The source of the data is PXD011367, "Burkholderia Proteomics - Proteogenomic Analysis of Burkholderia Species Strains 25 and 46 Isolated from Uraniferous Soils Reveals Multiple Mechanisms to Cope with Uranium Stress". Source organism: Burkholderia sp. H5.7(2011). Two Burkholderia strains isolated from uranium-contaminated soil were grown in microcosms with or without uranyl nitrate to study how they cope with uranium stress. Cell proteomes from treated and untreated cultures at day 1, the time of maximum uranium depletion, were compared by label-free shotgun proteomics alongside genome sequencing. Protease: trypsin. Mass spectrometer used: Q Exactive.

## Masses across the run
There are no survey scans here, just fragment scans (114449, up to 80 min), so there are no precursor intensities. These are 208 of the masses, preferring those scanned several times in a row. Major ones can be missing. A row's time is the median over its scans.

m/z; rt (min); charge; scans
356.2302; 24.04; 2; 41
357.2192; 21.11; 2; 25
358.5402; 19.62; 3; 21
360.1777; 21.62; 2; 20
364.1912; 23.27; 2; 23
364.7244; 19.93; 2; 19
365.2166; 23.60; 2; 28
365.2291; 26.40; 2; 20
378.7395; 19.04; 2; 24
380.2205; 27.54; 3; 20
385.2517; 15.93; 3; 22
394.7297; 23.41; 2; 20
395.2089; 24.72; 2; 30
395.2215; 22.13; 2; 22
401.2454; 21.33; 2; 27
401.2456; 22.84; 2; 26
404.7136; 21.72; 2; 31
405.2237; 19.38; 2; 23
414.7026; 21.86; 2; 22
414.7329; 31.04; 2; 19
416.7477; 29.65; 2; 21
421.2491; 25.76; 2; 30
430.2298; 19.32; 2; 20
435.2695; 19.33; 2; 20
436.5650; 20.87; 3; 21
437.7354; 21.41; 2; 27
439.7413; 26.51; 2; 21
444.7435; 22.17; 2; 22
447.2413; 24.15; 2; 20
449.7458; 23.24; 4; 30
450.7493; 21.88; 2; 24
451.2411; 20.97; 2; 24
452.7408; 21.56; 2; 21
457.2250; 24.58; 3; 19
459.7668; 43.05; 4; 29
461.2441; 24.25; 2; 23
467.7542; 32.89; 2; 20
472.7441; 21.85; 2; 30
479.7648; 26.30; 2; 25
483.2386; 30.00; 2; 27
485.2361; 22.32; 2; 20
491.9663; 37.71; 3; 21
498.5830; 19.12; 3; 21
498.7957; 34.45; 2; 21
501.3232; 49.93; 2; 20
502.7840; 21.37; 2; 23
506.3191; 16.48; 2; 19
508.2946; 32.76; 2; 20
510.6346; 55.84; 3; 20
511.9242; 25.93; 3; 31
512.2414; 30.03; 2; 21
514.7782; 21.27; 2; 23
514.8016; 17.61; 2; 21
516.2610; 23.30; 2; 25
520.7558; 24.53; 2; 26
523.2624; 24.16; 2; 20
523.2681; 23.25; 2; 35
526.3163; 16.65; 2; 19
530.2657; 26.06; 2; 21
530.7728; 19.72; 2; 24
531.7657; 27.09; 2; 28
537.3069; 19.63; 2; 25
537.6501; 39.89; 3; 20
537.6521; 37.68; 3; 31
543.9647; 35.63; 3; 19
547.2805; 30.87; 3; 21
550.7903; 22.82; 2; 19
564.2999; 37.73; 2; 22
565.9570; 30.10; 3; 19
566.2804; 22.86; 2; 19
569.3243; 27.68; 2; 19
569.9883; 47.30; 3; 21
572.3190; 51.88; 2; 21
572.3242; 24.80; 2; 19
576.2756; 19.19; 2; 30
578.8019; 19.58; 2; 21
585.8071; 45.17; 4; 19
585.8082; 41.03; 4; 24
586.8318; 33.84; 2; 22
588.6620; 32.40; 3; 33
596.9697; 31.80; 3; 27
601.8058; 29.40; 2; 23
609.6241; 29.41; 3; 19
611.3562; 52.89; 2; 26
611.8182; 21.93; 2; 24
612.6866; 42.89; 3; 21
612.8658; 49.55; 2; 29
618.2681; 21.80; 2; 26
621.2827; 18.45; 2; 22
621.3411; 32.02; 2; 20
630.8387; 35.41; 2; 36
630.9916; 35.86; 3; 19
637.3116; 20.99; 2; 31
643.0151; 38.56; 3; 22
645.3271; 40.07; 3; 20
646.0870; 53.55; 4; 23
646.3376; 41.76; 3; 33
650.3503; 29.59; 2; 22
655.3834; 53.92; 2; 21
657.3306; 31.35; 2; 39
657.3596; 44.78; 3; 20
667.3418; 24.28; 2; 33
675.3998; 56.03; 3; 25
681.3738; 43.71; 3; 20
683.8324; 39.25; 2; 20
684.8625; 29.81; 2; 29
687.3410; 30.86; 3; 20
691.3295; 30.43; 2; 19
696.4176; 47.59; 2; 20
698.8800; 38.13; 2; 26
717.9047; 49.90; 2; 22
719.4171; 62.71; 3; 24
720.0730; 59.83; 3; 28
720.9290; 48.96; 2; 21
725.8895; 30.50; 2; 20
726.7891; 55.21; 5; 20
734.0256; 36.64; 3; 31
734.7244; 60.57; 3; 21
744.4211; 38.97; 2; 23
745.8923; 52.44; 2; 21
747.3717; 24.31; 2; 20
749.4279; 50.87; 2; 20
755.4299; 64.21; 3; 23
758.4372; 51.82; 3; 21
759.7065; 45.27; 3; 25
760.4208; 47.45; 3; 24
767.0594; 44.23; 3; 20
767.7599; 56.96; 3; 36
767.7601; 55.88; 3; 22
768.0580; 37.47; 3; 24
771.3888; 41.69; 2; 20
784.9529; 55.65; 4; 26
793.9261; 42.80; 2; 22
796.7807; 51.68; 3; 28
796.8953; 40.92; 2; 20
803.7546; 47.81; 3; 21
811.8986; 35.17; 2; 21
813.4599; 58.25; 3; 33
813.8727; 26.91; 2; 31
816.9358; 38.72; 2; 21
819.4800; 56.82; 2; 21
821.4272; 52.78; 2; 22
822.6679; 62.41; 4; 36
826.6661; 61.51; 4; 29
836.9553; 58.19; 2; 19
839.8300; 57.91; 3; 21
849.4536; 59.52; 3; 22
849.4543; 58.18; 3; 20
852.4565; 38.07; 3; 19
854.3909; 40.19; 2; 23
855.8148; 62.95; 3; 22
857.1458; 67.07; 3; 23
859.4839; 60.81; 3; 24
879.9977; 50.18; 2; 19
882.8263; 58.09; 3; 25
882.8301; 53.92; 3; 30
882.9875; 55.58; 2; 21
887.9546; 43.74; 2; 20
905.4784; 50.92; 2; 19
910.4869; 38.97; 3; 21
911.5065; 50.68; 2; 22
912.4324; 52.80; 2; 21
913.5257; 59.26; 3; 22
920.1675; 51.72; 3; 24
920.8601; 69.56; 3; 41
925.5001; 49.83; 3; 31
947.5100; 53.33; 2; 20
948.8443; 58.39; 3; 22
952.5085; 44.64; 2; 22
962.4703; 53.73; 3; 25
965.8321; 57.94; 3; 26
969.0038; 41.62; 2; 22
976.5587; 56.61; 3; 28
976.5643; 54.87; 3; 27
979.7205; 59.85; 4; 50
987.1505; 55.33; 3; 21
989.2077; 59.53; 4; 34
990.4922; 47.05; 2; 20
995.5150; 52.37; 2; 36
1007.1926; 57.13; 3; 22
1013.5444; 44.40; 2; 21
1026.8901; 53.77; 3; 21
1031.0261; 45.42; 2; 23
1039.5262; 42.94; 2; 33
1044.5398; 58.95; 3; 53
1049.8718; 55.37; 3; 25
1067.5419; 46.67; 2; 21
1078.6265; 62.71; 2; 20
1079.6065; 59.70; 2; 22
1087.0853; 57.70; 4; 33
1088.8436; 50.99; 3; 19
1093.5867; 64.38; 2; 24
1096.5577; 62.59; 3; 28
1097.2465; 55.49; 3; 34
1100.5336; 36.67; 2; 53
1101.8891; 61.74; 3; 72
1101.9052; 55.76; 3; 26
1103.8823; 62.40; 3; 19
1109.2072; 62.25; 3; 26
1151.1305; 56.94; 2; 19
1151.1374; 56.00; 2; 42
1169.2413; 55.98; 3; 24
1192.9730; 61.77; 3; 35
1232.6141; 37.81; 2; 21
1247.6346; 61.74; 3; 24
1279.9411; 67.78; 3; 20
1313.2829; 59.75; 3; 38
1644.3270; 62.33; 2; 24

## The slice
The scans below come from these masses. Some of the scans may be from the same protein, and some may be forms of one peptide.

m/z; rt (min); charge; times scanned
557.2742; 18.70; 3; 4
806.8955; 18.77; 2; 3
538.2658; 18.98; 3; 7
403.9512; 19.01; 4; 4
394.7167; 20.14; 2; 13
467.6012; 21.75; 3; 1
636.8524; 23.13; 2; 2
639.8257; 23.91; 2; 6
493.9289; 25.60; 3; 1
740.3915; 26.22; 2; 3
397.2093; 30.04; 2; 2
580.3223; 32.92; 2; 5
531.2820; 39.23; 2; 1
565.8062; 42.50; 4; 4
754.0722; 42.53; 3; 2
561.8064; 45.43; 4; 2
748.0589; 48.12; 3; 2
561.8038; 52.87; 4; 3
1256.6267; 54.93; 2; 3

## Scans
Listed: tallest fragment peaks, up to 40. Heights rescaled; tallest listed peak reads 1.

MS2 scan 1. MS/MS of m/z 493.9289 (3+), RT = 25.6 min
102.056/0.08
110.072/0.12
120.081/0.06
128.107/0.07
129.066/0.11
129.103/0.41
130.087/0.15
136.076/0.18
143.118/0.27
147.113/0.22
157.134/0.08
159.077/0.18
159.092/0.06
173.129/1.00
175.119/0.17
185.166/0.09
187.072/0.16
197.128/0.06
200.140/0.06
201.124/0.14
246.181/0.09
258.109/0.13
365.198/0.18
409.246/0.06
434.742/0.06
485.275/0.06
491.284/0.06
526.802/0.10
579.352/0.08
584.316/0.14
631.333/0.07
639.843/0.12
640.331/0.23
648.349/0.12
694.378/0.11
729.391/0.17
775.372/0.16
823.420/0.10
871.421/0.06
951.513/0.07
Match: TVGAEAKEDGIYVK (confidence 99%)
Source protein: Dihydrolipoyl dehydrogenase (WS90_21670, A0A118KZ44, Burkholderia cepacia)
Ions assigned: {"173.129": "a2", "129.103": "y1-H2O", "640.331": "y12²⁺", "147.113": "y1", "136.076": "imm Y", "130.087": "y1-NH3", "201.124": "b2", "258.109": "GAE internal", "129.066": "GA internal", "694.378": "y6", "823.420": "y7", "246.181": "y2", "579.352": "y5", "102.056": "imm E", "951.513": "y8", "409.246": "y3", "200.140": "AK internal"}

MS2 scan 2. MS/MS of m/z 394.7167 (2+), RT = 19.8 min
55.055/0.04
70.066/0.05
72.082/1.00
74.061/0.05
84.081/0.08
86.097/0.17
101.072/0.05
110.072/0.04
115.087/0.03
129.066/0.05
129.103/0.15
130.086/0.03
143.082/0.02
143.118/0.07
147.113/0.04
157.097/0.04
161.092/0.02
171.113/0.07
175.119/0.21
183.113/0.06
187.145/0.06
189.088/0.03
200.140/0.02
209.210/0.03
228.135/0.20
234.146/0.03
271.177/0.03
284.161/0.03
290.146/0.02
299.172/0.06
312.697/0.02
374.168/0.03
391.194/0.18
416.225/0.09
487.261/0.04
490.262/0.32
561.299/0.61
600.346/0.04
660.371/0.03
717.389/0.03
Match: AGVAVTDR (confidence 99%)
Source protein: Dihydrolipoyl dehydrogenase (WS90_21670, A0A118KZ44, Burkholderia cepacia)
Ions assigned: {"72.082": "imm V", "561.299": "y5", "490.262": "y4", "175.119": "y1", "228.135": "b3", "391.194": "y3", "129.103": "GV-CO internal", "143.118": "VA-CO internal", "171.113": "VA internal", "299.172": "b4", "74.061": "imm T", "101.072": "a2", "129.066": "b2", "157.097": "GV internal", "660.371": "y6", "374.168": "y3-NH3", "271.177": "a4", "717.389": "y7", "200.140": "a3", "290.146": "y2"}

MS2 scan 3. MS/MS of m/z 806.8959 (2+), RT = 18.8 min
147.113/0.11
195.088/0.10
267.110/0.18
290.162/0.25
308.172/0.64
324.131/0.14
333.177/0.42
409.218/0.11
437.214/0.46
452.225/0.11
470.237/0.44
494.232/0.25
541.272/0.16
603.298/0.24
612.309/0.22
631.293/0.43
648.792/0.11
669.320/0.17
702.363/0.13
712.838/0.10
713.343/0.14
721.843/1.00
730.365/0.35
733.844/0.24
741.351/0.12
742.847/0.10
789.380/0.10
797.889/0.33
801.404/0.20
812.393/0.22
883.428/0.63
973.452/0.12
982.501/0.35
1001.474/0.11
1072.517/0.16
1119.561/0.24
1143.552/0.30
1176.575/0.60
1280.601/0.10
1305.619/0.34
Match: AVHEGHVAAEAAHGEK (confidence 99%)
Source protein: Dihydrolipoyl dehydrogenase (WS90_21670, A0A118KZ44, Burkholderia cepacia)
Ions assigned: {"721.843": "y14²⁺", "308.172": "b3", "883.428": "y9", "1176.575": "y12", "437.214": "b4", "470.237": "y4", "631.293": "b6", "333.177": "y3", "982.501": "y10", "730.365": "b7", "1305.619": "y13", "797.889": "precursor-H2O²⁺", "1143.552": "b12", "290.162": "b3-H2O", "494.232": "b5", "733.844": "b15²⁺", "1119.561": "y11", "603.298": "a6", "812.393": "y8", "612.309": "y6", "801.404": "b8", "267.110": "HE internal", "669.320": "b14²⁺", "1072.517": "b11", "541.272": "y5", "324.131": "HEG internal", "713.343": "y14-H2O²⁺ M+1", "741.351": "y7", "147.113": "y1", "1001.474": "b10", "452.225": "y4-H2O", "409.218": "a4", "712.838": "y14-H2O²⁺", "195.088": "GH internal", "1280.601": "b13"}

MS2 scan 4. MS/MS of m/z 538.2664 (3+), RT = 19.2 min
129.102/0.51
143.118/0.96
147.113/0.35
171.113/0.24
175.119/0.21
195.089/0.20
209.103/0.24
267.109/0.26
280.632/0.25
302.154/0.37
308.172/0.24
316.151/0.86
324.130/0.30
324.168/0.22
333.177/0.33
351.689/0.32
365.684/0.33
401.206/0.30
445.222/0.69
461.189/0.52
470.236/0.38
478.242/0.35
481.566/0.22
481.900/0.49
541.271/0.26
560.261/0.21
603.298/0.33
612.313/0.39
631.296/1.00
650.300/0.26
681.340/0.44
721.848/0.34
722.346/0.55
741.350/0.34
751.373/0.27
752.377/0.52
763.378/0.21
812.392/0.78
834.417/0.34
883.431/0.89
Same neutral mass as scan 3, in a different charge state and at about the same time. Recurring here: scan 3's y3, y4, y5, y6, y7, y8, y9 and y14²⁺.
Match: AVHEGHVAAEAAHGEK (confidence 99%)
Source protein: Dihydrolipoyl dehydrogenase (WS90_21670, A0A118KZ44, Burkholderia cepacia)
Ions assigned: {"631.296": "b6", "143.118": "a2", "883.431": "y9", "316.151": "b6²⁺", "812.392": "y8", "722.346": "y14²⁺ M+1", "461.189": "HEGH internal", "129.102": "y1-H2O", "612.313": "y6", "470.236": "y4", "147.113": "y1", "721.848": "y14²⁺", "741.350": "y7", "603.298": "a6", "365.684": "b7²⁺", "333.177": "y3", "401.206": "b8²⁺", "324.130": "HEG internal", "267.109": "HE internal", "541.271": "y5", "209.103": "AH internal", "171.113": "b2", "308.172": "b3", "481.566": "y14³⁺", "195.089": "GH internal"}

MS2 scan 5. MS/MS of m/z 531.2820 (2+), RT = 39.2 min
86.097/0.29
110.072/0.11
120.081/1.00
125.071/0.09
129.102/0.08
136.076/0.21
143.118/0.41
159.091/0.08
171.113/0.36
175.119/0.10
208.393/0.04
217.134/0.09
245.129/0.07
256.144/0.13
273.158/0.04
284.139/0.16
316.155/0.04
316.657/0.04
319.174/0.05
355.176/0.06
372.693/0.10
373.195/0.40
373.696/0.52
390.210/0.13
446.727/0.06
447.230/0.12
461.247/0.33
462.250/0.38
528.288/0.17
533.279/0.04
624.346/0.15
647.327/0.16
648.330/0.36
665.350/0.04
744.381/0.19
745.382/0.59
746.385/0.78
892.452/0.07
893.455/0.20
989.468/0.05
Match: AVFPWAASGR (confidence 99%)
Source protein: Dihydrolipoyl dehydrogenase (WS90_21670, A0A118KZ44, Burkholderia cepacia)
Ions assigned: {"120.081": "imm F", "143.118": "a2", "171.113": "b2", "461.247": "y5", "744.381": "y7", "647.327": "y6", "390.210": "y4", "175.119": "y1", "372.693": "y7²⁺", "159.091": "imm W", "355.176": "PWA internal", "319.174": "y3"}

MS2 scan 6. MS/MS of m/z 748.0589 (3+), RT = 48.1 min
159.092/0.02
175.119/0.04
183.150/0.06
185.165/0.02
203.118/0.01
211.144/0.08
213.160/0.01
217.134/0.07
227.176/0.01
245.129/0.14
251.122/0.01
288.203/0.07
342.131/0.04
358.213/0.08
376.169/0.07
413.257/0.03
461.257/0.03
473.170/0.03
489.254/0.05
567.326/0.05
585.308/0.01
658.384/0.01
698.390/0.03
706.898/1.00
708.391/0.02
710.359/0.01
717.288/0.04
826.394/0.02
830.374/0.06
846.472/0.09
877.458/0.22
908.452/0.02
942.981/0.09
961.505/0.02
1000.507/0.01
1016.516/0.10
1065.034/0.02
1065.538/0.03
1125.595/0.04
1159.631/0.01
Match: LPFMPEDPRVVDSTGALELR (confidence 99%)
Source protein: Dihydrolipoyl dehydrogenase (WS90_21670, A0A118KZ44, Burkholderia cepacia)
Ions assigned: {"706.898": "y13²⁺", "877.458": "y16²⁺", "245.129": "PF internal", "1016.516": "y18²⁺", "846.472": "y8", "942.981": "y17²⁺", "358.213": "b3", "211.144": "b2", "288.203": "y2", "376.169": "PFM internal", "217.134": "PF-CO internal", "830.374": "b7", "183.150": "a2", "567.326": "PRVVD internal", "489.254": "b4", "342.131": "PED internal", "175.119": "y1", "717.288": "PFMPED internal", "1065.538": "y19²⁺ M+1", "461.257": "a4", "473.170": "MPED internal", "698.390": "y13-NH3²⁺", "1065.034": "y19²⁺", "961.505": "y9", "710.359": "y19³⁺", "1159.631": "y11", "658.384": "y6"}

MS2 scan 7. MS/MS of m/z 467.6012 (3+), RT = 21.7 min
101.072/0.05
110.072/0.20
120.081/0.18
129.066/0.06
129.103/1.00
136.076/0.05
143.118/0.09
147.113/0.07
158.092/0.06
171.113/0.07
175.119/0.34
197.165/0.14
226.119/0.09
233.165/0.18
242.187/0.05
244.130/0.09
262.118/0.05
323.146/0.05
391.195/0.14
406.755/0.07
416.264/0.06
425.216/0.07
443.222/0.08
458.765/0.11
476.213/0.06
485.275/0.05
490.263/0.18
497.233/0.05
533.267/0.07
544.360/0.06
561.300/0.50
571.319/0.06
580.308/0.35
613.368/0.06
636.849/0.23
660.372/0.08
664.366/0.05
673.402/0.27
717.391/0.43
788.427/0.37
Against scan 2, this peptide measures about 612.36 Da heavier. Recurring here: scan 2's y1, y3, y4, y5, y6 and y7.
Match: KIGADKAGVAVTDR (confidence 99%)
Source protein: Dihydrolipoyl dehydrogenase (WS90_21670, A0A118KZ44, Burkholderia cepacia)
Ions assigned: {"561.300": "y5", "717.391": "y7", "788.427": "y8", "580.308": "y12²⁺", "175.119": "y1", "636.849": "y13²⁺", "490.263": "y4", "391.195": "y3", "458.765": "y9²⁺", "143.118": "IG-CO internal", "244.130": "DK internal", "660.372": "y6", "171.113": "IG internal", "158.092": "y1-NH3", "613.368": "b6", "129.066": "GA internal", "485.275": "b5", "101.072": "GA-CO internal", "242.187": "b2"}

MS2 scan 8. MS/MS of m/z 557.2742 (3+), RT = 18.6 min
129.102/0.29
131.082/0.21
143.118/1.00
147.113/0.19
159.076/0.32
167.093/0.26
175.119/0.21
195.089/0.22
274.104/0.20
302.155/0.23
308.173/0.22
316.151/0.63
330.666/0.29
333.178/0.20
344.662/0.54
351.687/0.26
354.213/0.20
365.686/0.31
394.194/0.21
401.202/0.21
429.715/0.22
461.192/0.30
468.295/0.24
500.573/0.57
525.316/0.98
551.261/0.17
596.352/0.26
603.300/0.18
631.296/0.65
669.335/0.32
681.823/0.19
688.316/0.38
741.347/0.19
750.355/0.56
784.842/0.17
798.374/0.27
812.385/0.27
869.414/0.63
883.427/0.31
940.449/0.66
Against scan 4, this peptide measures about 57.02 Da heavier. Recurring here: scan 4's b3, b6, b6²⁺, b7²⁺, b8²⁺, y1 and y3. Shifted by that mass, divided by the ion's charge: that scan's y6 to 669.335, y7 to 798.374, y8 to 869.414, y9 to 940.449, y14²⁺ to 750.355.
Match: AVHEGHVAAEAAH(cam)GEK (confidence 65%); alternatively AVHEGHVAAEAAHGE(cam)K (confidence 5%)
Source protein: Dihydrolipoyl dehydrogenase (WS90_21670, A0A118KZ44, Burkholderia cepacia), if the peptide is right
Ions assigned under the best match: {"143.118": "a2", "940.449": "y9", "631.296": "b6", "869.414": "y8", "316.151": "b6²⁺", "500.573": "y14³⁺", "750.355": "y14²⁺", "669.335": "y6", "365.686": "b7²⁺", "461.192": "HEGH internal", "129.102": "y1-H2O", "798.374": "y7", "167.093": "y3²⁺", "308.173": "b3", "195.089": "GH internal", "401.202": "b8²⁺", "333.178": "y3", "681.823": "y13²⁺", "147.113": "y1", "741.347": "y14-H2O²⁺", "603.300": "a6"}

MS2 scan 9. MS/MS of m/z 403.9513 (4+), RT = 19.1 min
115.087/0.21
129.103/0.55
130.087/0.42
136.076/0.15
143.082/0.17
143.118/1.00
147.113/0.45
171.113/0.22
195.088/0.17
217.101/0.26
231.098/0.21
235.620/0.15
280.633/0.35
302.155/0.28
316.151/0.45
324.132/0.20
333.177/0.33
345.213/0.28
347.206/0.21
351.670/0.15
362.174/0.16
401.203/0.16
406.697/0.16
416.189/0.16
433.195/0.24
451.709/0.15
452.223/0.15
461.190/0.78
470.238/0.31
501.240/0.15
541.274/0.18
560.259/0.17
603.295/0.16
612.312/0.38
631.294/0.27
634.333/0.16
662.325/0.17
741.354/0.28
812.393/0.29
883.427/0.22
Same neutral mass as scan 3, in a different charge state and at about the same time. Shared peaks include scan 3's y1, y3, y4, y5, y6, y7, y8 and y9.
Match: AVHEGHVAAEAAHGEK (confidence 99%)
Source protein: Dihydrolipoyl dehydrogenase (WS90_21670, A0A118KZ44, Burkholderia cepacia)
Ions assigned: {"143.118": "a2", "461.190": "HEGH internal", "129.103": "y1-H2O", "147.113": "y1", "316.151": "b6²⁺", "130.087": "y1-NH3", "612.312": "y6", "333.177": "y3", "470.238": "y4", "812.393": "y8", "741.354": "y7", "631.294": "b6", "883.427": "y9", "171.113": "b2", "115.087": "AA-CO internal", "324.132": "HEG internal", "541.274": "y5", "195.088": "GH internal", "143.082": "AA internal", "406.697": "y8²⁺", "362.174": "y7-H2O²⁺", "401.203": "b8²⁺", "235.620": "y4²⁺", "452.223": "y4-H2O", "501.240": "b10²⁺"}

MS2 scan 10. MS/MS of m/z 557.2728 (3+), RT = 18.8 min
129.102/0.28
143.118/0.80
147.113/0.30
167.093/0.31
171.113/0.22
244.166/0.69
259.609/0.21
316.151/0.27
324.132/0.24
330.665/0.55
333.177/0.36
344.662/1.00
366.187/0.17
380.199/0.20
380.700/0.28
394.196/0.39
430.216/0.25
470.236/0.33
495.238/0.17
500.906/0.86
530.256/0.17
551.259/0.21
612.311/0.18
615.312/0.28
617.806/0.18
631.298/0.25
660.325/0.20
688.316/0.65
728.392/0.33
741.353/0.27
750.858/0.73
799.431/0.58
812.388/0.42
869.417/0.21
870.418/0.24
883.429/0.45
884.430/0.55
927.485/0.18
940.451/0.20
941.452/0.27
Match: AVH(cam)EGHVAAEAAHGEK (confidence 40%); alternatively AVHE(cam)GHVAAEAAHGEK (confidence 20%); alternatively AVHEGH(cam)VAAEAAHGEK (confidence 5%)
Source protein: Dihydrolipoyl dehydrogenase (WS90_21670, A0A118KZ44, Burkholderia cepacia), if the peptide is right
Ions assigned under the best match: {"344.662": "b6²⁺", "143.118": "a2", "688.316": "b6", "883.429": "y9", "812.388": "y8", "394.196": "b7²⁺", "333.177": "y3", "470.236": "y4", "167.093": "y3²⁺", "147.113": "y1", "129.102": "y1-H2O", "316.151": "y3-NH3", "741.353": "y7", "324.132": "H(cam)E internal", "171.113": "b2", "551.259": "b5", "660.325": "a6", "612.311": "y6"}

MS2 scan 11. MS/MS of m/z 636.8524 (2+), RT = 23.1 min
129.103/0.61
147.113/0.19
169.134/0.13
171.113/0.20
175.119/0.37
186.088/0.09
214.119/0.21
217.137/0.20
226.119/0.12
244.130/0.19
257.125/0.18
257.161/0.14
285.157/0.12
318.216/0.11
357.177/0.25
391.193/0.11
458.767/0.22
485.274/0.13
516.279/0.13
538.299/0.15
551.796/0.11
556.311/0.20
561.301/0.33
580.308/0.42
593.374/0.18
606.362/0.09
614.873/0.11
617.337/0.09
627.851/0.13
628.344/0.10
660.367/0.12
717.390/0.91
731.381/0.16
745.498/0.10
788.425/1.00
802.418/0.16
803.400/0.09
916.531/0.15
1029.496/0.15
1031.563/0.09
Compared with scan 7, the neutral mass is about 128.09 Da lighter. Shared peaks include that scan's y1, y3, y5, y6, y7, y8, y9²⁺ and y12²⁺. Moved by the same mass: that scan's b5 to 357.177 (b4 here), b6 to 485.274 (b5 here).
Match: IGADKAGVAVTDR (confidence 99%)
Source protein: Dihydrolipoyl dehydrogenase (WS90_21670, A0A118KZ44, Burkholderia cepacia)
Ions assigned: {"788.425": "y8", "717.390": "y7", "580.308": "y12²⁺", "175.119": "y1", "561.301": "y5", "357.177": "b4", "458.767": "y9²⁺", "556.311": "b6", "171.113": "b2", "244.130": "DK internal", "916.531": "y9", "538.299": "b6-H2O", "257.161": "KAG internal", "627.851": "precursor-H2O²⁺", "516.279": "y10²⁺", "485.274": "b5", "660.367": "y6", "551.796": "y11²⁺", "391.193": "y3", "628.344": "precursor-NH3²⁺", "1031.563": "y10"}

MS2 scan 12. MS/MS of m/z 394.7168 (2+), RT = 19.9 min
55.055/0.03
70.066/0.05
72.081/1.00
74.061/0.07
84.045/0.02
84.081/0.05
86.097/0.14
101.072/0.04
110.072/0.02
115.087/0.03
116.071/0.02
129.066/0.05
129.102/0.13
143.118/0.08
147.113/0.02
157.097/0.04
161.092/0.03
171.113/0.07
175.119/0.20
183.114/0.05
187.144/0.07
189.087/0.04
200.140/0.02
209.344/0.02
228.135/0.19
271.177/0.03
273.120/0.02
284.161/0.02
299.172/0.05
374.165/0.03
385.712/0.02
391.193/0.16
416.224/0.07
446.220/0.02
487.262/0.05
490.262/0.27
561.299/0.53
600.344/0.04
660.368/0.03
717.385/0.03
Same precursor as scan 2 and at about the same time. Recurring here: scan 2's b3, b4, y1, y3, y4, y5, y6 and y7.
Match: AGVAVTDR (confidence 99%)
Source protein: Dihydrolipoyl dehydrogenase (WS90_21670, A0A118KZ44, Burkholderia cepacia)
Ions assigned: {"72.081": "imm V", "561.299": "y5", "490.262": "y4", "175.119": "y1", "228.135": "b3", "391.193": "y3", "129.102": "GV-CO internal", "143.118": "VA-CO internal", "171.113": "VA internal", "74.061": "imm T", "129.066": "b2", "299.172": "b4", "101.072": "a2", "157.097": "GV internal", "374.165": "y3-NH3", "717.385": "y7", "660.368": "y6", "271.177": "a4", "273.120": "y2-NH3", "200.140": "a3", "385.712": "precursor-H2O²⁺"}

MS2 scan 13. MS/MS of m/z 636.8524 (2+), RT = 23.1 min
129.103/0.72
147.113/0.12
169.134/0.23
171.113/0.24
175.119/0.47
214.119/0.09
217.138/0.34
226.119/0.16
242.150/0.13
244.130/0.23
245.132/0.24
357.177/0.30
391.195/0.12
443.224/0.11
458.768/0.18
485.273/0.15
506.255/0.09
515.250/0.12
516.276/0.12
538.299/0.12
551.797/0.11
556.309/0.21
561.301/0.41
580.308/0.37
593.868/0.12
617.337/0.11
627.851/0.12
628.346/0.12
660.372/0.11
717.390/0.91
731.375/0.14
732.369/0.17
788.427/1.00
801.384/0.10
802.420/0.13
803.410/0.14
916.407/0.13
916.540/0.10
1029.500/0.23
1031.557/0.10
Same precursor as scan 11 and at about the same time. Shared peaks include that scan's y6, y7, y8, y9²⁺, y10, y10²⁺, y11²⁺ and y12²⁺.
Match: IGADKAGVAVTDR (confidence 99%)
Source protein: Dihydrolipoyl dehydrogenase (WS90_21670, A0A118KZ44, Burkholderia cepacia)
Ions assigned: {"788.427": "y8", "717.390": "y7", "175.119": "y1", "561.301": "y5", "580.308": "y12²⁺", "357.177": "b4", "171.113": "b2", "244.130": "DK internal", "556.309": "b6", "458.768": "y9²⁺", "485.273": "b5", "242.150": "b3", "516.276": "y10²⁺", "391.195": "y3", "538.299": "b6-H2O", "627.851": "precursor-H2O²⁺", "660.372": "y6", "551.797": "y11²⁺", "1031.557": "y10"}

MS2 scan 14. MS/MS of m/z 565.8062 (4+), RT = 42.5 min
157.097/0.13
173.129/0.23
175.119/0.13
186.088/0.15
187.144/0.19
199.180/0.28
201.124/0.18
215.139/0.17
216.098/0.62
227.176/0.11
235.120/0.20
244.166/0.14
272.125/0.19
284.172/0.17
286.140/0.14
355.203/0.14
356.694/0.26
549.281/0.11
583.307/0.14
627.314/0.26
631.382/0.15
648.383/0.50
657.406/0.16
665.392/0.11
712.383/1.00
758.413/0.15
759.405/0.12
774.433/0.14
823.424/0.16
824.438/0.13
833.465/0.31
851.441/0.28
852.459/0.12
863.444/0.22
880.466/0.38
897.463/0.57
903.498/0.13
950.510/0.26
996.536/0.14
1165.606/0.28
Match: TNVPHIFAIGDVVGQPM(ox)LAHK (confidence 99%)
Source protein: Dihydrolipoyl dehydrogenase (WS90_21670, A0A118KZ44, Burkholderia cepacia)
Ions assigned: {"712.383": "y6", "216.098": "b2", "897.463": "y8", "648.383": "y6-CH4SO", "880.466": "b8", "833.465": "y8-CH4SO", "1165.606": "b11", "356.694": "y6²⁺", "863.444": "b8-NH3", "235.120": "PH internal", "272.125": "GDV internal", "284.172": "y2", "823.424": "b16²⁺", "186.088": "GQ internal", "286.140": "IGD internal", "355.203": "y3", "996.536": "y9", "583.307": "b11²⁺", "157.097": "VG internal", "549.281": "b5"}

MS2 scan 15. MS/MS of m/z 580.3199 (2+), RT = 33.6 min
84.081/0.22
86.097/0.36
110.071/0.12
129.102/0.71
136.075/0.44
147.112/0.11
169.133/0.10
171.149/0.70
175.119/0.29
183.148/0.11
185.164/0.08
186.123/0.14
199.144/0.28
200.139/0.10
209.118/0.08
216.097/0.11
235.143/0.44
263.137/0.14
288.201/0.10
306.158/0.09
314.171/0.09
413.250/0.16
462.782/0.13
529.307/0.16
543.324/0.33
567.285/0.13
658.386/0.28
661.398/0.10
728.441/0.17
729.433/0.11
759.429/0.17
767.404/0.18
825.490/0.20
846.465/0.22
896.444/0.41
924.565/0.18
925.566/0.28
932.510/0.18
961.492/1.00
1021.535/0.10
Against scan 6, the neutral mass is about 1082.53 Da lighter. The peaks in common include that scan's y1, y2, y6, y8 and y9.
Match: VVDSTGALELR (confidence 99%)
Source protein: Dihydrolipoyl dehydrogenase (WS90_21670, A0A118KZ44, Burkholderia cepacia)
Ions assigned: {"961.492": "y9", "171.149": "a2", "86.097": "imm L/I", "175.119": "y1", "199.144": "b2", "658.386": "y6", "846.465": "y8", "759.429": "y7", "288.201": "y2", "314.171": "b3"}

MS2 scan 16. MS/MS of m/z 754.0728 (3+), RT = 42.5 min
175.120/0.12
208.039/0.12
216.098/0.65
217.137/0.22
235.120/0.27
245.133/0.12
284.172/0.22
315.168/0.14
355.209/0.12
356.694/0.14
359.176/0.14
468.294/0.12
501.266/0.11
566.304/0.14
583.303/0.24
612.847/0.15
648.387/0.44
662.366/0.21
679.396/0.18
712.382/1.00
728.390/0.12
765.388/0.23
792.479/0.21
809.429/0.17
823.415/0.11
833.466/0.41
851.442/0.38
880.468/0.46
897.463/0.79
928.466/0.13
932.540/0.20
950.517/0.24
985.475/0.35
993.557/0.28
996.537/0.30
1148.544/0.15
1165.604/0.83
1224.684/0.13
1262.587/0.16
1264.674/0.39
Same neutral mass as scan 14, at another charge and at about the same time. Recurring here: that scan's b11, b11²⁺, y2, y3, y6, y6²⁺, y8 and y9.
Match: TNVPHIFAIGDVVGQPM(ox)LAHK (confidence 99%)
Source protein: Dihydrolipoyl dehydrogenase (WS90_21670, A0A118KZ44, Burkholderia cepacia)
Ions assigned: {"712.382": "y6", "1165.604": "b11", "897.463": "y8", "216.098": "b2", "880.468": "b8", "648.387": "y6-CH4SO", "833.466": "y8-CH4SO", "1264.674": "b12", "996.537": "y9", "993.557": "b9", "235.120": "PH internal", "583.303": "b11²⁺", "284.172": "y2", "662.366": "b6", "679.396": "PHIFAI internal", "809.429": "b7", "315.168": "b3", "356.694": "y6²⁺", "355.209": "y3", "468.294": "y4", "823.415": "y7-NH3"}
Another precursor seems to contribute: MLNYGYSAFDAVR [z=2] - y1 175.120, b2 245.133, b3 359.176, y7 765.388, y9 985.475, y10 1148.544, y11 1262.587

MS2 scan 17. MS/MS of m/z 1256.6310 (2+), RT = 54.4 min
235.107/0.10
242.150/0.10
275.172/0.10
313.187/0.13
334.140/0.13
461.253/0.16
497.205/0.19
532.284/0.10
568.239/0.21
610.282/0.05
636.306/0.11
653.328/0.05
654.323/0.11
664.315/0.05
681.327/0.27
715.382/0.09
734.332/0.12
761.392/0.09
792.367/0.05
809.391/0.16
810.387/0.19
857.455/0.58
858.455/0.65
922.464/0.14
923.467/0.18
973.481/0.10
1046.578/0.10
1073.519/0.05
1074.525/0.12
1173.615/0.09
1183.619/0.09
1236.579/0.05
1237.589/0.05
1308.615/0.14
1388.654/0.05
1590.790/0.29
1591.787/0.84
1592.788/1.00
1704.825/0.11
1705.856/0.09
Match: AYFDALQIPSVAYTDPEVAWAGK (confidence 99%)
Source protein: Dihydrolipoyl dehydrogenase (WS90_21670, A0A118KZ44, Burkholderia cepacia)
Ions assigned: {"857.455": "y8", "1590.790": "y15", "681.327": "b6", "568.239": "b5", "497.205": "b4", "809.391": "b7", "461.253": "y4", "922.464": "b8", "334.140": "FDA internal", "313.187": "ALQ internal", "654.323": "y12²⁺", "235.107": "b2", "532.284": "y5", "275.172": "y3", "1073.519": "y10", "792.367": "b7-NH3", "610.282": "y11-NH3²⁺", "1236.579": "y11", "1237.589": "y11 M+1", "653.328": "a6"}

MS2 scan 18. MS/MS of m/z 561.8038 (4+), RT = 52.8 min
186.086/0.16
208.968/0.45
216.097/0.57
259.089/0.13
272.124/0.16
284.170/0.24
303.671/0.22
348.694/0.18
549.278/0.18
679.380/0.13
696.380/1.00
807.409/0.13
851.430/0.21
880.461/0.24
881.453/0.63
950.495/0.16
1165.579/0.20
Compared with scan 14, the neutral mass is about 16.01 Da lighter. The peaks in common include that scan's b2, b5, b8 and y2. Shifted by that mass, divided by the ion's charge: that scan's y6 to 696.380, y6²⁺ to 348.694, y8 to 881.453.
Match: TNVPHIFAIGDVVGQPMLAHK (confidence 90%)
Source protein: Dihydrolipoyl dehydrogenase (WS90_21670, A0A118KZ44, Burkholderia cepacia)
Ions assigned: {"696.380": "y6", "881.453": "y8", "216.097": "b2", "284.170": "y2", "880.461": "b8", "1165.579": "b11", "549.278": "b5", "348.694": "y6²⁺", "272.124": "GDV internal", "186.086": "GQ internal", "807.409": "y7-NH3"}

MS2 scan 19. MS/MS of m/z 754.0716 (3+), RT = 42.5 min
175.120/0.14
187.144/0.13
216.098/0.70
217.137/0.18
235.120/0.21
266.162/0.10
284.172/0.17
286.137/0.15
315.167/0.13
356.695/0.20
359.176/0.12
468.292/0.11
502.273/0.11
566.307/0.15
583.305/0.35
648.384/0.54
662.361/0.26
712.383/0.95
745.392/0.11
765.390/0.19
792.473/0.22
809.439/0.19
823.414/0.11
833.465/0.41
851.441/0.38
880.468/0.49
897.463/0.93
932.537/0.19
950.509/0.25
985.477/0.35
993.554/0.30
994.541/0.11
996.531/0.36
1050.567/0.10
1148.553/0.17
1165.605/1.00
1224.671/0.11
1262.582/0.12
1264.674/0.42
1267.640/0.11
Same neutral mass as scan 14, in a different charge state and at about the same time. Shared peaks include scan 14's b8, b11, b11²⁺, y2, y6, y6²⁺, y8 and y9.
Match: TNVPHIFAIGDVVGQPM(ox)LAHK (confidence 99%)
Source protein: Dihydrolipoyl dehydrogenase (WS90_21670, A0A118KZ44, Burkholderia cepacia)
Ions assigned: {"1165.605": "b11", "712.383": "y6", "897.463": "y8", "216.098": "b2", "648.384": "y6-CH4SO", "880.468": "b8", "1264.674": "b12", "833.465": "y8-CH4SO", "996.531": "y9", "583.305": "b11²⁺", "993.554": "b9", "662.361": "b6", "235.120": "PH internal", "356.695": "y6²⁺", "809.439": "b7", "932.537": "y9-CH4SO", "284.172": "y2", "566.307": "PHIFA internal", "315.167": "b3", "823.414": "y7-NH3", "468.292": "y4", "1267.640": "y12", "266.162": "y2-H2O", "1050.567": "b10"}
Another precursor seems to contribute: MLNYGYSAFDAVR [z=2] - y1 175.120, b3 359.176, y7 765.390, y9 985.477, y11 1262.582

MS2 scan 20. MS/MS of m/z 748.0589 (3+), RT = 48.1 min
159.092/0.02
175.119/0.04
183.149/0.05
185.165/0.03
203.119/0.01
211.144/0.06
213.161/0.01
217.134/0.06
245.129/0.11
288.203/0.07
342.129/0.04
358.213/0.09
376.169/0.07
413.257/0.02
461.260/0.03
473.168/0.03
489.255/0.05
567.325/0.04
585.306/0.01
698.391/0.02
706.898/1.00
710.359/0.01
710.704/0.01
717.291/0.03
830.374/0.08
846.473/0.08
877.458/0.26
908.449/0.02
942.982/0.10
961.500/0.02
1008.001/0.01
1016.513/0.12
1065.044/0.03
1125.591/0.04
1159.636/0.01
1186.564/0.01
Same precursor as scan 6 and at about the same time. Shared peaks include that scan's y9, y11, y13²⁺, y16²⁺, y17²⁺, y18²⁺, y19²⁺ and y19³⁺.
Match: LPFMPEDPRVVDSTGALELR (confidence 99%)
Source protein: Dihydrolipoyl dehydrogenase (WS90_21670, A0A118KZ44, Burkholderia cepacia)
Ions assigned: {"706.898": "y13²⁺", "877.458": "y16²⁺", "1016.513": "y18²⁺", "245.129": "PF internal", "942.982": "y17²⁺", "358.213": "b3", "830.374": "b7", "846.473": "y8", "376.169": "PFM internal", "288.203": "y2", "211.144": "b2", "217.134": "PF-CO internal", "183.149": "a2", "489.255": "b4", "567.325": "PRVVD internal", "175.119": "y1", "342.129": "PED internal", "717.291": "PFMPED internal", "473.168": "MPED internal", "461.260": "a4", "1065.044": "y19²⁺", "698.391": "y13-NH3²⁺", "961.500": "y9", "710.359": "y19³⁺", "1008.001": "y18-NH3²⁺", "1159.636": "y11"}

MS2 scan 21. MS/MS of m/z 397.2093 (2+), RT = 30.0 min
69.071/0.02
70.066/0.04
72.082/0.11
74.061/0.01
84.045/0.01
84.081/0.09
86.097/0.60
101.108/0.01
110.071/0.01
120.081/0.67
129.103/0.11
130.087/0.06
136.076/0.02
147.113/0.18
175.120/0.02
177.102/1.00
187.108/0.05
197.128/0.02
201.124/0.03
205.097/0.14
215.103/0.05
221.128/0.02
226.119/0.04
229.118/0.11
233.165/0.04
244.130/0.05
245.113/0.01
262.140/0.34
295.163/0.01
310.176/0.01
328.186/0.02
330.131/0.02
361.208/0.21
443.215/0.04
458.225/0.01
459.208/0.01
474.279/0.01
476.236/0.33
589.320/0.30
Match: GFIDVDK (confidence 99%)
Source protein: Dihydrolipoyl dehydrogenase (WS90_21670, A0A118KZ44, Burkholderia cepacia)
Ions assigned: {"177.102": "a2", "120.081": "imm F", "86.097": "imm L/I", "262.140": "y2", "476.236": "y4", "589.320": "y5", "361.208": "y3", "147.113": "y1", "205.097": "b2", "129.103": "y1-H2O", "229.118": "ID internal", "72.082": "imm V", "84.081": "imm K-NH3", "130.087": "y1-NH3", "244.130": "y2-H2O", "187.108": "DV-CO internal", "215.103": "DV internal", "443.215": "IDVD internal", "201.124": "ID-CO internal", "330.131": "DVD internal", "328.186": "IDV internal", "459.208": "y4-NH3", "245.113": "y2-NH3", "295.163": "y5²⁺", "101.108": "imm K", "458.225": "y4-H2O"}

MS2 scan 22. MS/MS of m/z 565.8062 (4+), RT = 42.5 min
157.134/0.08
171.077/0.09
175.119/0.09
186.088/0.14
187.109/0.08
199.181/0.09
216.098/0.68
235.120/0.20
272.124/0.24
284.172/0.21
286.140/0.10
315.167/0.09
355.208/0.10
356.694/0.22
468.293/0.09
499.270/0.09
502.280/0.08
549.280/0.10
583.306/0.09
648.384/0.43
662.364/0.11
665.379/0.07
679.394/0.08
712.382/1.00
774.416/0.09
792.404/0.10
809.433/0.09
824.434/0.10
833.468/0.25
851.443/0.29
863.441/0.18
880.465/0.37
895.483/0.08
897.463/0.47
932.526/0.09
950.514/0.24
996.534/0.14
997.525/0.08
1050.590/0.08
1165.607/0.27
The same precursor as scan 14 and at about the same time. Shared peaks include that scan's b11, b11²⁺, y2, y3, y6, y6²⁺, y8 and y9.
Match: TNVPHIFAIGDVVGQPM(ox)LAHK (confidence 99%)
Source protein: Dihydrolipoyl dehydrogenase (WS90_21670, A0A118KZ44, Burkholderia cepacia)
Ions assigned: {"712.382": "y6", "216.098": "b2", "897.463": "y8", "648.384": "y6-CH4SO", "880.465": "b8", "1165.607": "b11", "833.468": "y8-CH4SO", "272.124": "GDV internal", "356.694": "y6²⁺", "284.172": "y2", "235.120": "PH internal", "863.441": "b8-NH3", "186.088": "GQ internal", "996.534": "y9", "662.364": "b6", "286.140": "IGD internal", "549.280": "b5", "792.404": "b7-NH3", "355.208": "y3", "809.433": "b7", "315.167": "b3", "468.293": "y4", "583.306": "b11²⁺", "679.394": "PHIFAI internal"}

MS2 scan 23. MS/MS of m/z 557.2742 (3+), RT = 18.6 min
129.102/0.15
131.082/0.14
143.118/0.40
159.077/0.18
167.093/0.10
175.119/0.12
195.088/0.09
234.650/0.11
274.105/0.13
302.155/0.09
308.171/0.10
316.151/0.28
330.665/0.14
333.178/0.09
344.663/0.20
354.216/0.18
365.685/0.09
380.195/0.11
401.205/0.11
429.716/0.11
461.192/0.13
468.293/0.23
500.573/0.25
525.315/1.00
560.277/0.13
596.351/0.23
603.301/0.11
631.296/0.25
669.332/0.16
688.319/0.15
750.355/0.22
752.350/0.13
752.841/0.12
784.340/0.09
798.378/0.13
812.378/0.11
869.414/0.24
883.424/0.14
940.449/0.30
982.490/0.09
Match: AVHEGHVAAEAAH(cam)GEK (confidence 35%)
Source protein: Dihydrolipoyl dehydrogenase (WS90_21670, A0A118KZ44, Burkholderia cepacia), if the peptide is right
Ions assigned: {"143.118": "a2", "940.449": "y9", "316.151": "b6²⁺", "500.573": "y14³⁺", "631.296": "b6", "869.414": "y8", "750.355": "y14²⁺", "669.332": "y6", "129.102": "y1-H2O", "461.192": "HEGH internal", "798.378": "y7", "401.205": "b8²⁺", "603.301": "a6", "167.093": "y3²⁺", "308.171": "b3", "333.178": "y3", "365.685": "b7²⁺"}

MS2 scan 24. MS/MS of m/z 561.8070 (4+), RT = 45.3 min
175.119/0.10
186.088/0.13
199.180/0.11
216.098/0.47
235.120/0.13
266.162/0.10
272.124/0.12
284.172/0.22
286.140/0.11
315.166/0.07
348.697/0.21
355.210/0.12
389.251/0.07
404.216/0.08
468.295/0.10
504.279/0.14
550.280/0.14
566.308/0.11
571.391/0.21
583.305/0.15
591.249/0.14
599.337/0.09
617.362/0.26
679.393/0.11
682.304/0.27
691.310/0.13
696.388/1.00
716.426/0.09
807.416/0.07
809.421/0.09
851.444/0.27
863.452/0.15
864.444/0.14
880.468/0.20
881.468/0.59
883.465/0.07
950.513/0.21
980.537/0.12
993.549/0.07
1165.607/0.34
The same precursor as scan 18, but 8 min earlier. Recurring here: that scan's b2, b8, y2, y6, y6²⁺ and y8.
Match: TNVPHIFAIGDVVGQPMLAHK (confidence 99%)
Source protein: Dihydrolipoyl dehydrogenase (WS90_21670, A0A118KZ44, Burkholderia cepacia)
Ions assigned: {"696.388": "y6", "881.468": "y8", "216.098": "b2", "1165.607": "b11", "284.172": "y2", "348.697": "y6²⁺", "880.468": "b8", "863.452": "b8-NH3", "583.305": "b11²⁺", "550.280": "PMLAH internal", "864.444": "y8-NH3", "186.088": "GQ internal", "235.120": "PH internal", "980.537": "y9", "272.124": "GDV internal", "355.210": "y3", "566.308": "PHIFA internal", "679.393": "PHIFAI internal", "286.140": "IGD internal", "266.162": "y2-H2O", "468.295": "y4", "599.337": "y5", "404.216": "y7-NH3²⁺", "807.416": "y7-NH3", "993.549": "b9", "315.166": "b3"}

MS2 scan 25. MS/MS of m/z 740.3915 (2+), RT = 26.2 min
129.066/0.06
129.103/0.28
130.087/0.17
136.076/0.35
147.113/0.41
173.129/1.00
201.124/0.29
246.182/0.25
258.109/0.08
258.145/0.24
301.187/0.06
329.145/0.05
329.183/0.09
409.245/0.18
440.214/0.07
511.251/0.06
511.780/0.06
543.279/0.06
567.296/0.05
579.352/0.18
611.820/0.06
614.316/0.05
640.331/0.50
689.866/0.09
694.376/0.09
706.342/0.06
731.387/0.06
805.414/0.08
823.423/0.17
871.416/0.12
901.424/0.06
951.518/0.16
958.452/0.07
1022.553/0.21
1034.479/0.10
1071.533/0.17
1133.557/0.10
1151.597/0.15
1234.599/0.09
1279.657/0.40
Same neutral mass as scan 1, at another charge. Shared peaks include that scan's y1, y2, y3, y5, y6, y7, y8 and y12²⁺.
Match: TVGAEAKEDGIYVK (confidence 99%)
Source protein: Dihydrolipoyl dehydrogenase (WS90_21670, A0A118KZ44, Burkholderia cepacia)
Ions assigned: {"173.129": "a2", "640.331": "y12²⁺", "147.113": "y1", "1279.657": "y12", "136.076": "imm Y", "201.124": "b2", "129.103": "y1-H2O", "246.182": "y2", "258.145": "b3", "1022.553": "y9", "579.352": "y5", "409.245": "y3", "823.423": "y7", "1071.533": "b11", "130.087": "y1-NH3", "951.518": "y8", "1151.597": "y10", "694.376": "y6", "689.866": "y13²⁺", "1234.599": "b12", "329.183": "b4", "258.109": "GAE internal", "805.414": "y7-H2O", "440.214": "b5-H2O", "958.452": "b10", "901.424": "b9", "731.387": "precursor-H2O²⁺", "129.066": "GA internal", "301.187": "a4", "511.251": "b6-H2O", "611.820": "y11²⁺", "511.780": "y9²⁺", "567.296": "y10-H2O²⁺", "329.145": "GAEA internal"}

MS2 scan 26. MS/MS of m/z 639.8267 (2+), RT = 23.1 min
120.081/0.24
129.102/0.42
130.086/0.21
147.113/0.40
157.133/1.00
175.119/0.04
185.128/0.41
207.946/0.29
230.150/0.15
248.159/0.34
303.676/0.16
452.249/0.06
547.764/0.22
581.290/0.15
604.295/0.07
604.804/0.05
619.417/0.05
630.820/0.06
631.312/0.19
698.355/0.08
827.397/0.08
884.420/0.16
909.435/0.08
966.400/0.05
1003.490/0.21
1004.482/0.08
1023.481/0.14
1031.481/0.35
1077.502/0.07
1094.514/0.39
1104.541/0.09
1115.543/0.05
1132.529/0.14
Match: AIANGRDEGFTK (confidence 99%)
Source protein: Dihydrolipoyl dehydrogenase (WS90_21670, A0A118KZ44, Burkholderia cepacia)
Ions assigned: {"157.133": "a2", "129.102": "y1-H2O", "185.128": "b2", "147.113": "y1", "1094.514": "y10", "1031.481": "b10", "248.159": "y2", "120.081": "imm F", "547.764": "y10²⁺", "130.086": "y1-NH3", "1003.490": "a10", "631.312": "precursor-NH3²⁺", "884.420": "b9", "581.290": "y5", "230.150": "y2-H2O", "1132.529": "b11", "1023.481": "y9", "1104.541": "a11", "909.435": "y8", "698.355": "b7", "827.397": "b8", "1077.502": "y10-NH3", "630.820": "precursor-H2O²⁺", "452.249": "y4"}

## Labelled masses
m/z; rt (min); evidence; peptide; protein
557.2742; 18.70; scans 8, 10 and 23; AVHEGHVAAEAAH(cam)GEK (uncertain); Dihydrolipoyl dehydrogenase (A0A118KZ44), if the peptide is right
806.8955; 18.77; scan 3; AVHEGHVAAEAAHGEK; Dihydrolipoyl dehydrogenase (A0A118KZ44)
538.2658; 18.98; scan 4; AVHEGHVAAEAAHGEK; Dihydrolipoyl dehydrogenase (A0A118KZ44)
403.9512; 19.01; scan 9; AVHEGHVAAEAAHGEK; Dihydrolipoyl dehydrogenase (A0A118KZ44)
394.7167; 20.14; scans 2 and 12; AGVAVTDR; Dihydrolipoyl dehydrogenase (A0A118KZ44)
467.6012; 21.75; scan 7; KIGADKAGVAVTDR; Dihydrolipoyl dehydrogenase (A0A118KZ44)
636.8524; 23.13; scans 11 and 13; IGADKAGVAVTDR; Dihydrolipoyl dehydrogenase (A0A118KZ44)
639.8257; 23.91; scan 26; AIANGRDEGFTK; Dihydrolipoyl dehydrogenase (A0A118KZ44)
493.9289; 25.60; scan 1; TVGAEAKEDGIYVK; Dihydrolipoyl dehydrogenase (A0A118KZ44)
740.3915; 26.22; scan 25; TVGAEAKEDGIYVK; Dihydrolipoyl dehydrogenase (A0A118KZ44)
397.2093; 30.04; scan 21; GFIDVDK; Dihydrolipoyl dehydrogenase (A0A118KZ44)
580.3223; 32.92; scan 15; VVDSTGALELR; Dihydrolipoyl dehydrogenase (A0A118KZ44)
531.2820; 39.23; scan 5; AVFPWAASGR; Dihydrolipoyl dehydrogenase (A0A118KZ44)
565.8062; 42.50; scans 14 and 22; TNVPHIFAIGDVVGQPM(ox)LAHK; Dihydrolipoyl dehydrogenase (A0A118KZ44)
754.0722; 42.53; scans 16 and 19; TNVPHIFAIGDVVGQPM(ox)LAHK; Dihydrolipoyl dehydrogenase (A0A118KZ44)
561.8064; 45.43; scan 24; TNVPHIFAIGDVVGQPMLAHK; Dihydrolipoyl dehydrogenase (A0A118KZ44)
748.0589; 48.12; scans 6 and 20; LPFMPEDPRVVDSTGALELR; Dihydrolipoyl dehydrogenase (A0A118KZ44)
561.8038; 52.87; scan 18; TNVPHIFAIGDVVGQPMLAHK; Dihydrolipoyl dehydrogenase (A0A118KZ44)
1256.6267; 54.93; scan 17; AYFDALQIPSVAYTDPEVAWAGK; Dihydrolipoyl dehydrogenase (A0A118KZ44)

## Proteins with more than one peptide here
- Scans 1, 2, 3, 4, 5, 6, 7, 9, 11, 12, 13, 14, 15, 16, 17, 18, 19, 20, 21, 22, 24, 25 and 26: 12 peptides of Dihydrolipoyl dehydrogenase (WS90_21670, A0A118KZ44, Burkholderia cepacia). These scans cover residues 268-287, 354-367, 395-415, 419-478 and 493-514 of its 588 residues. Scans 8, 10 and 23 may belong here too.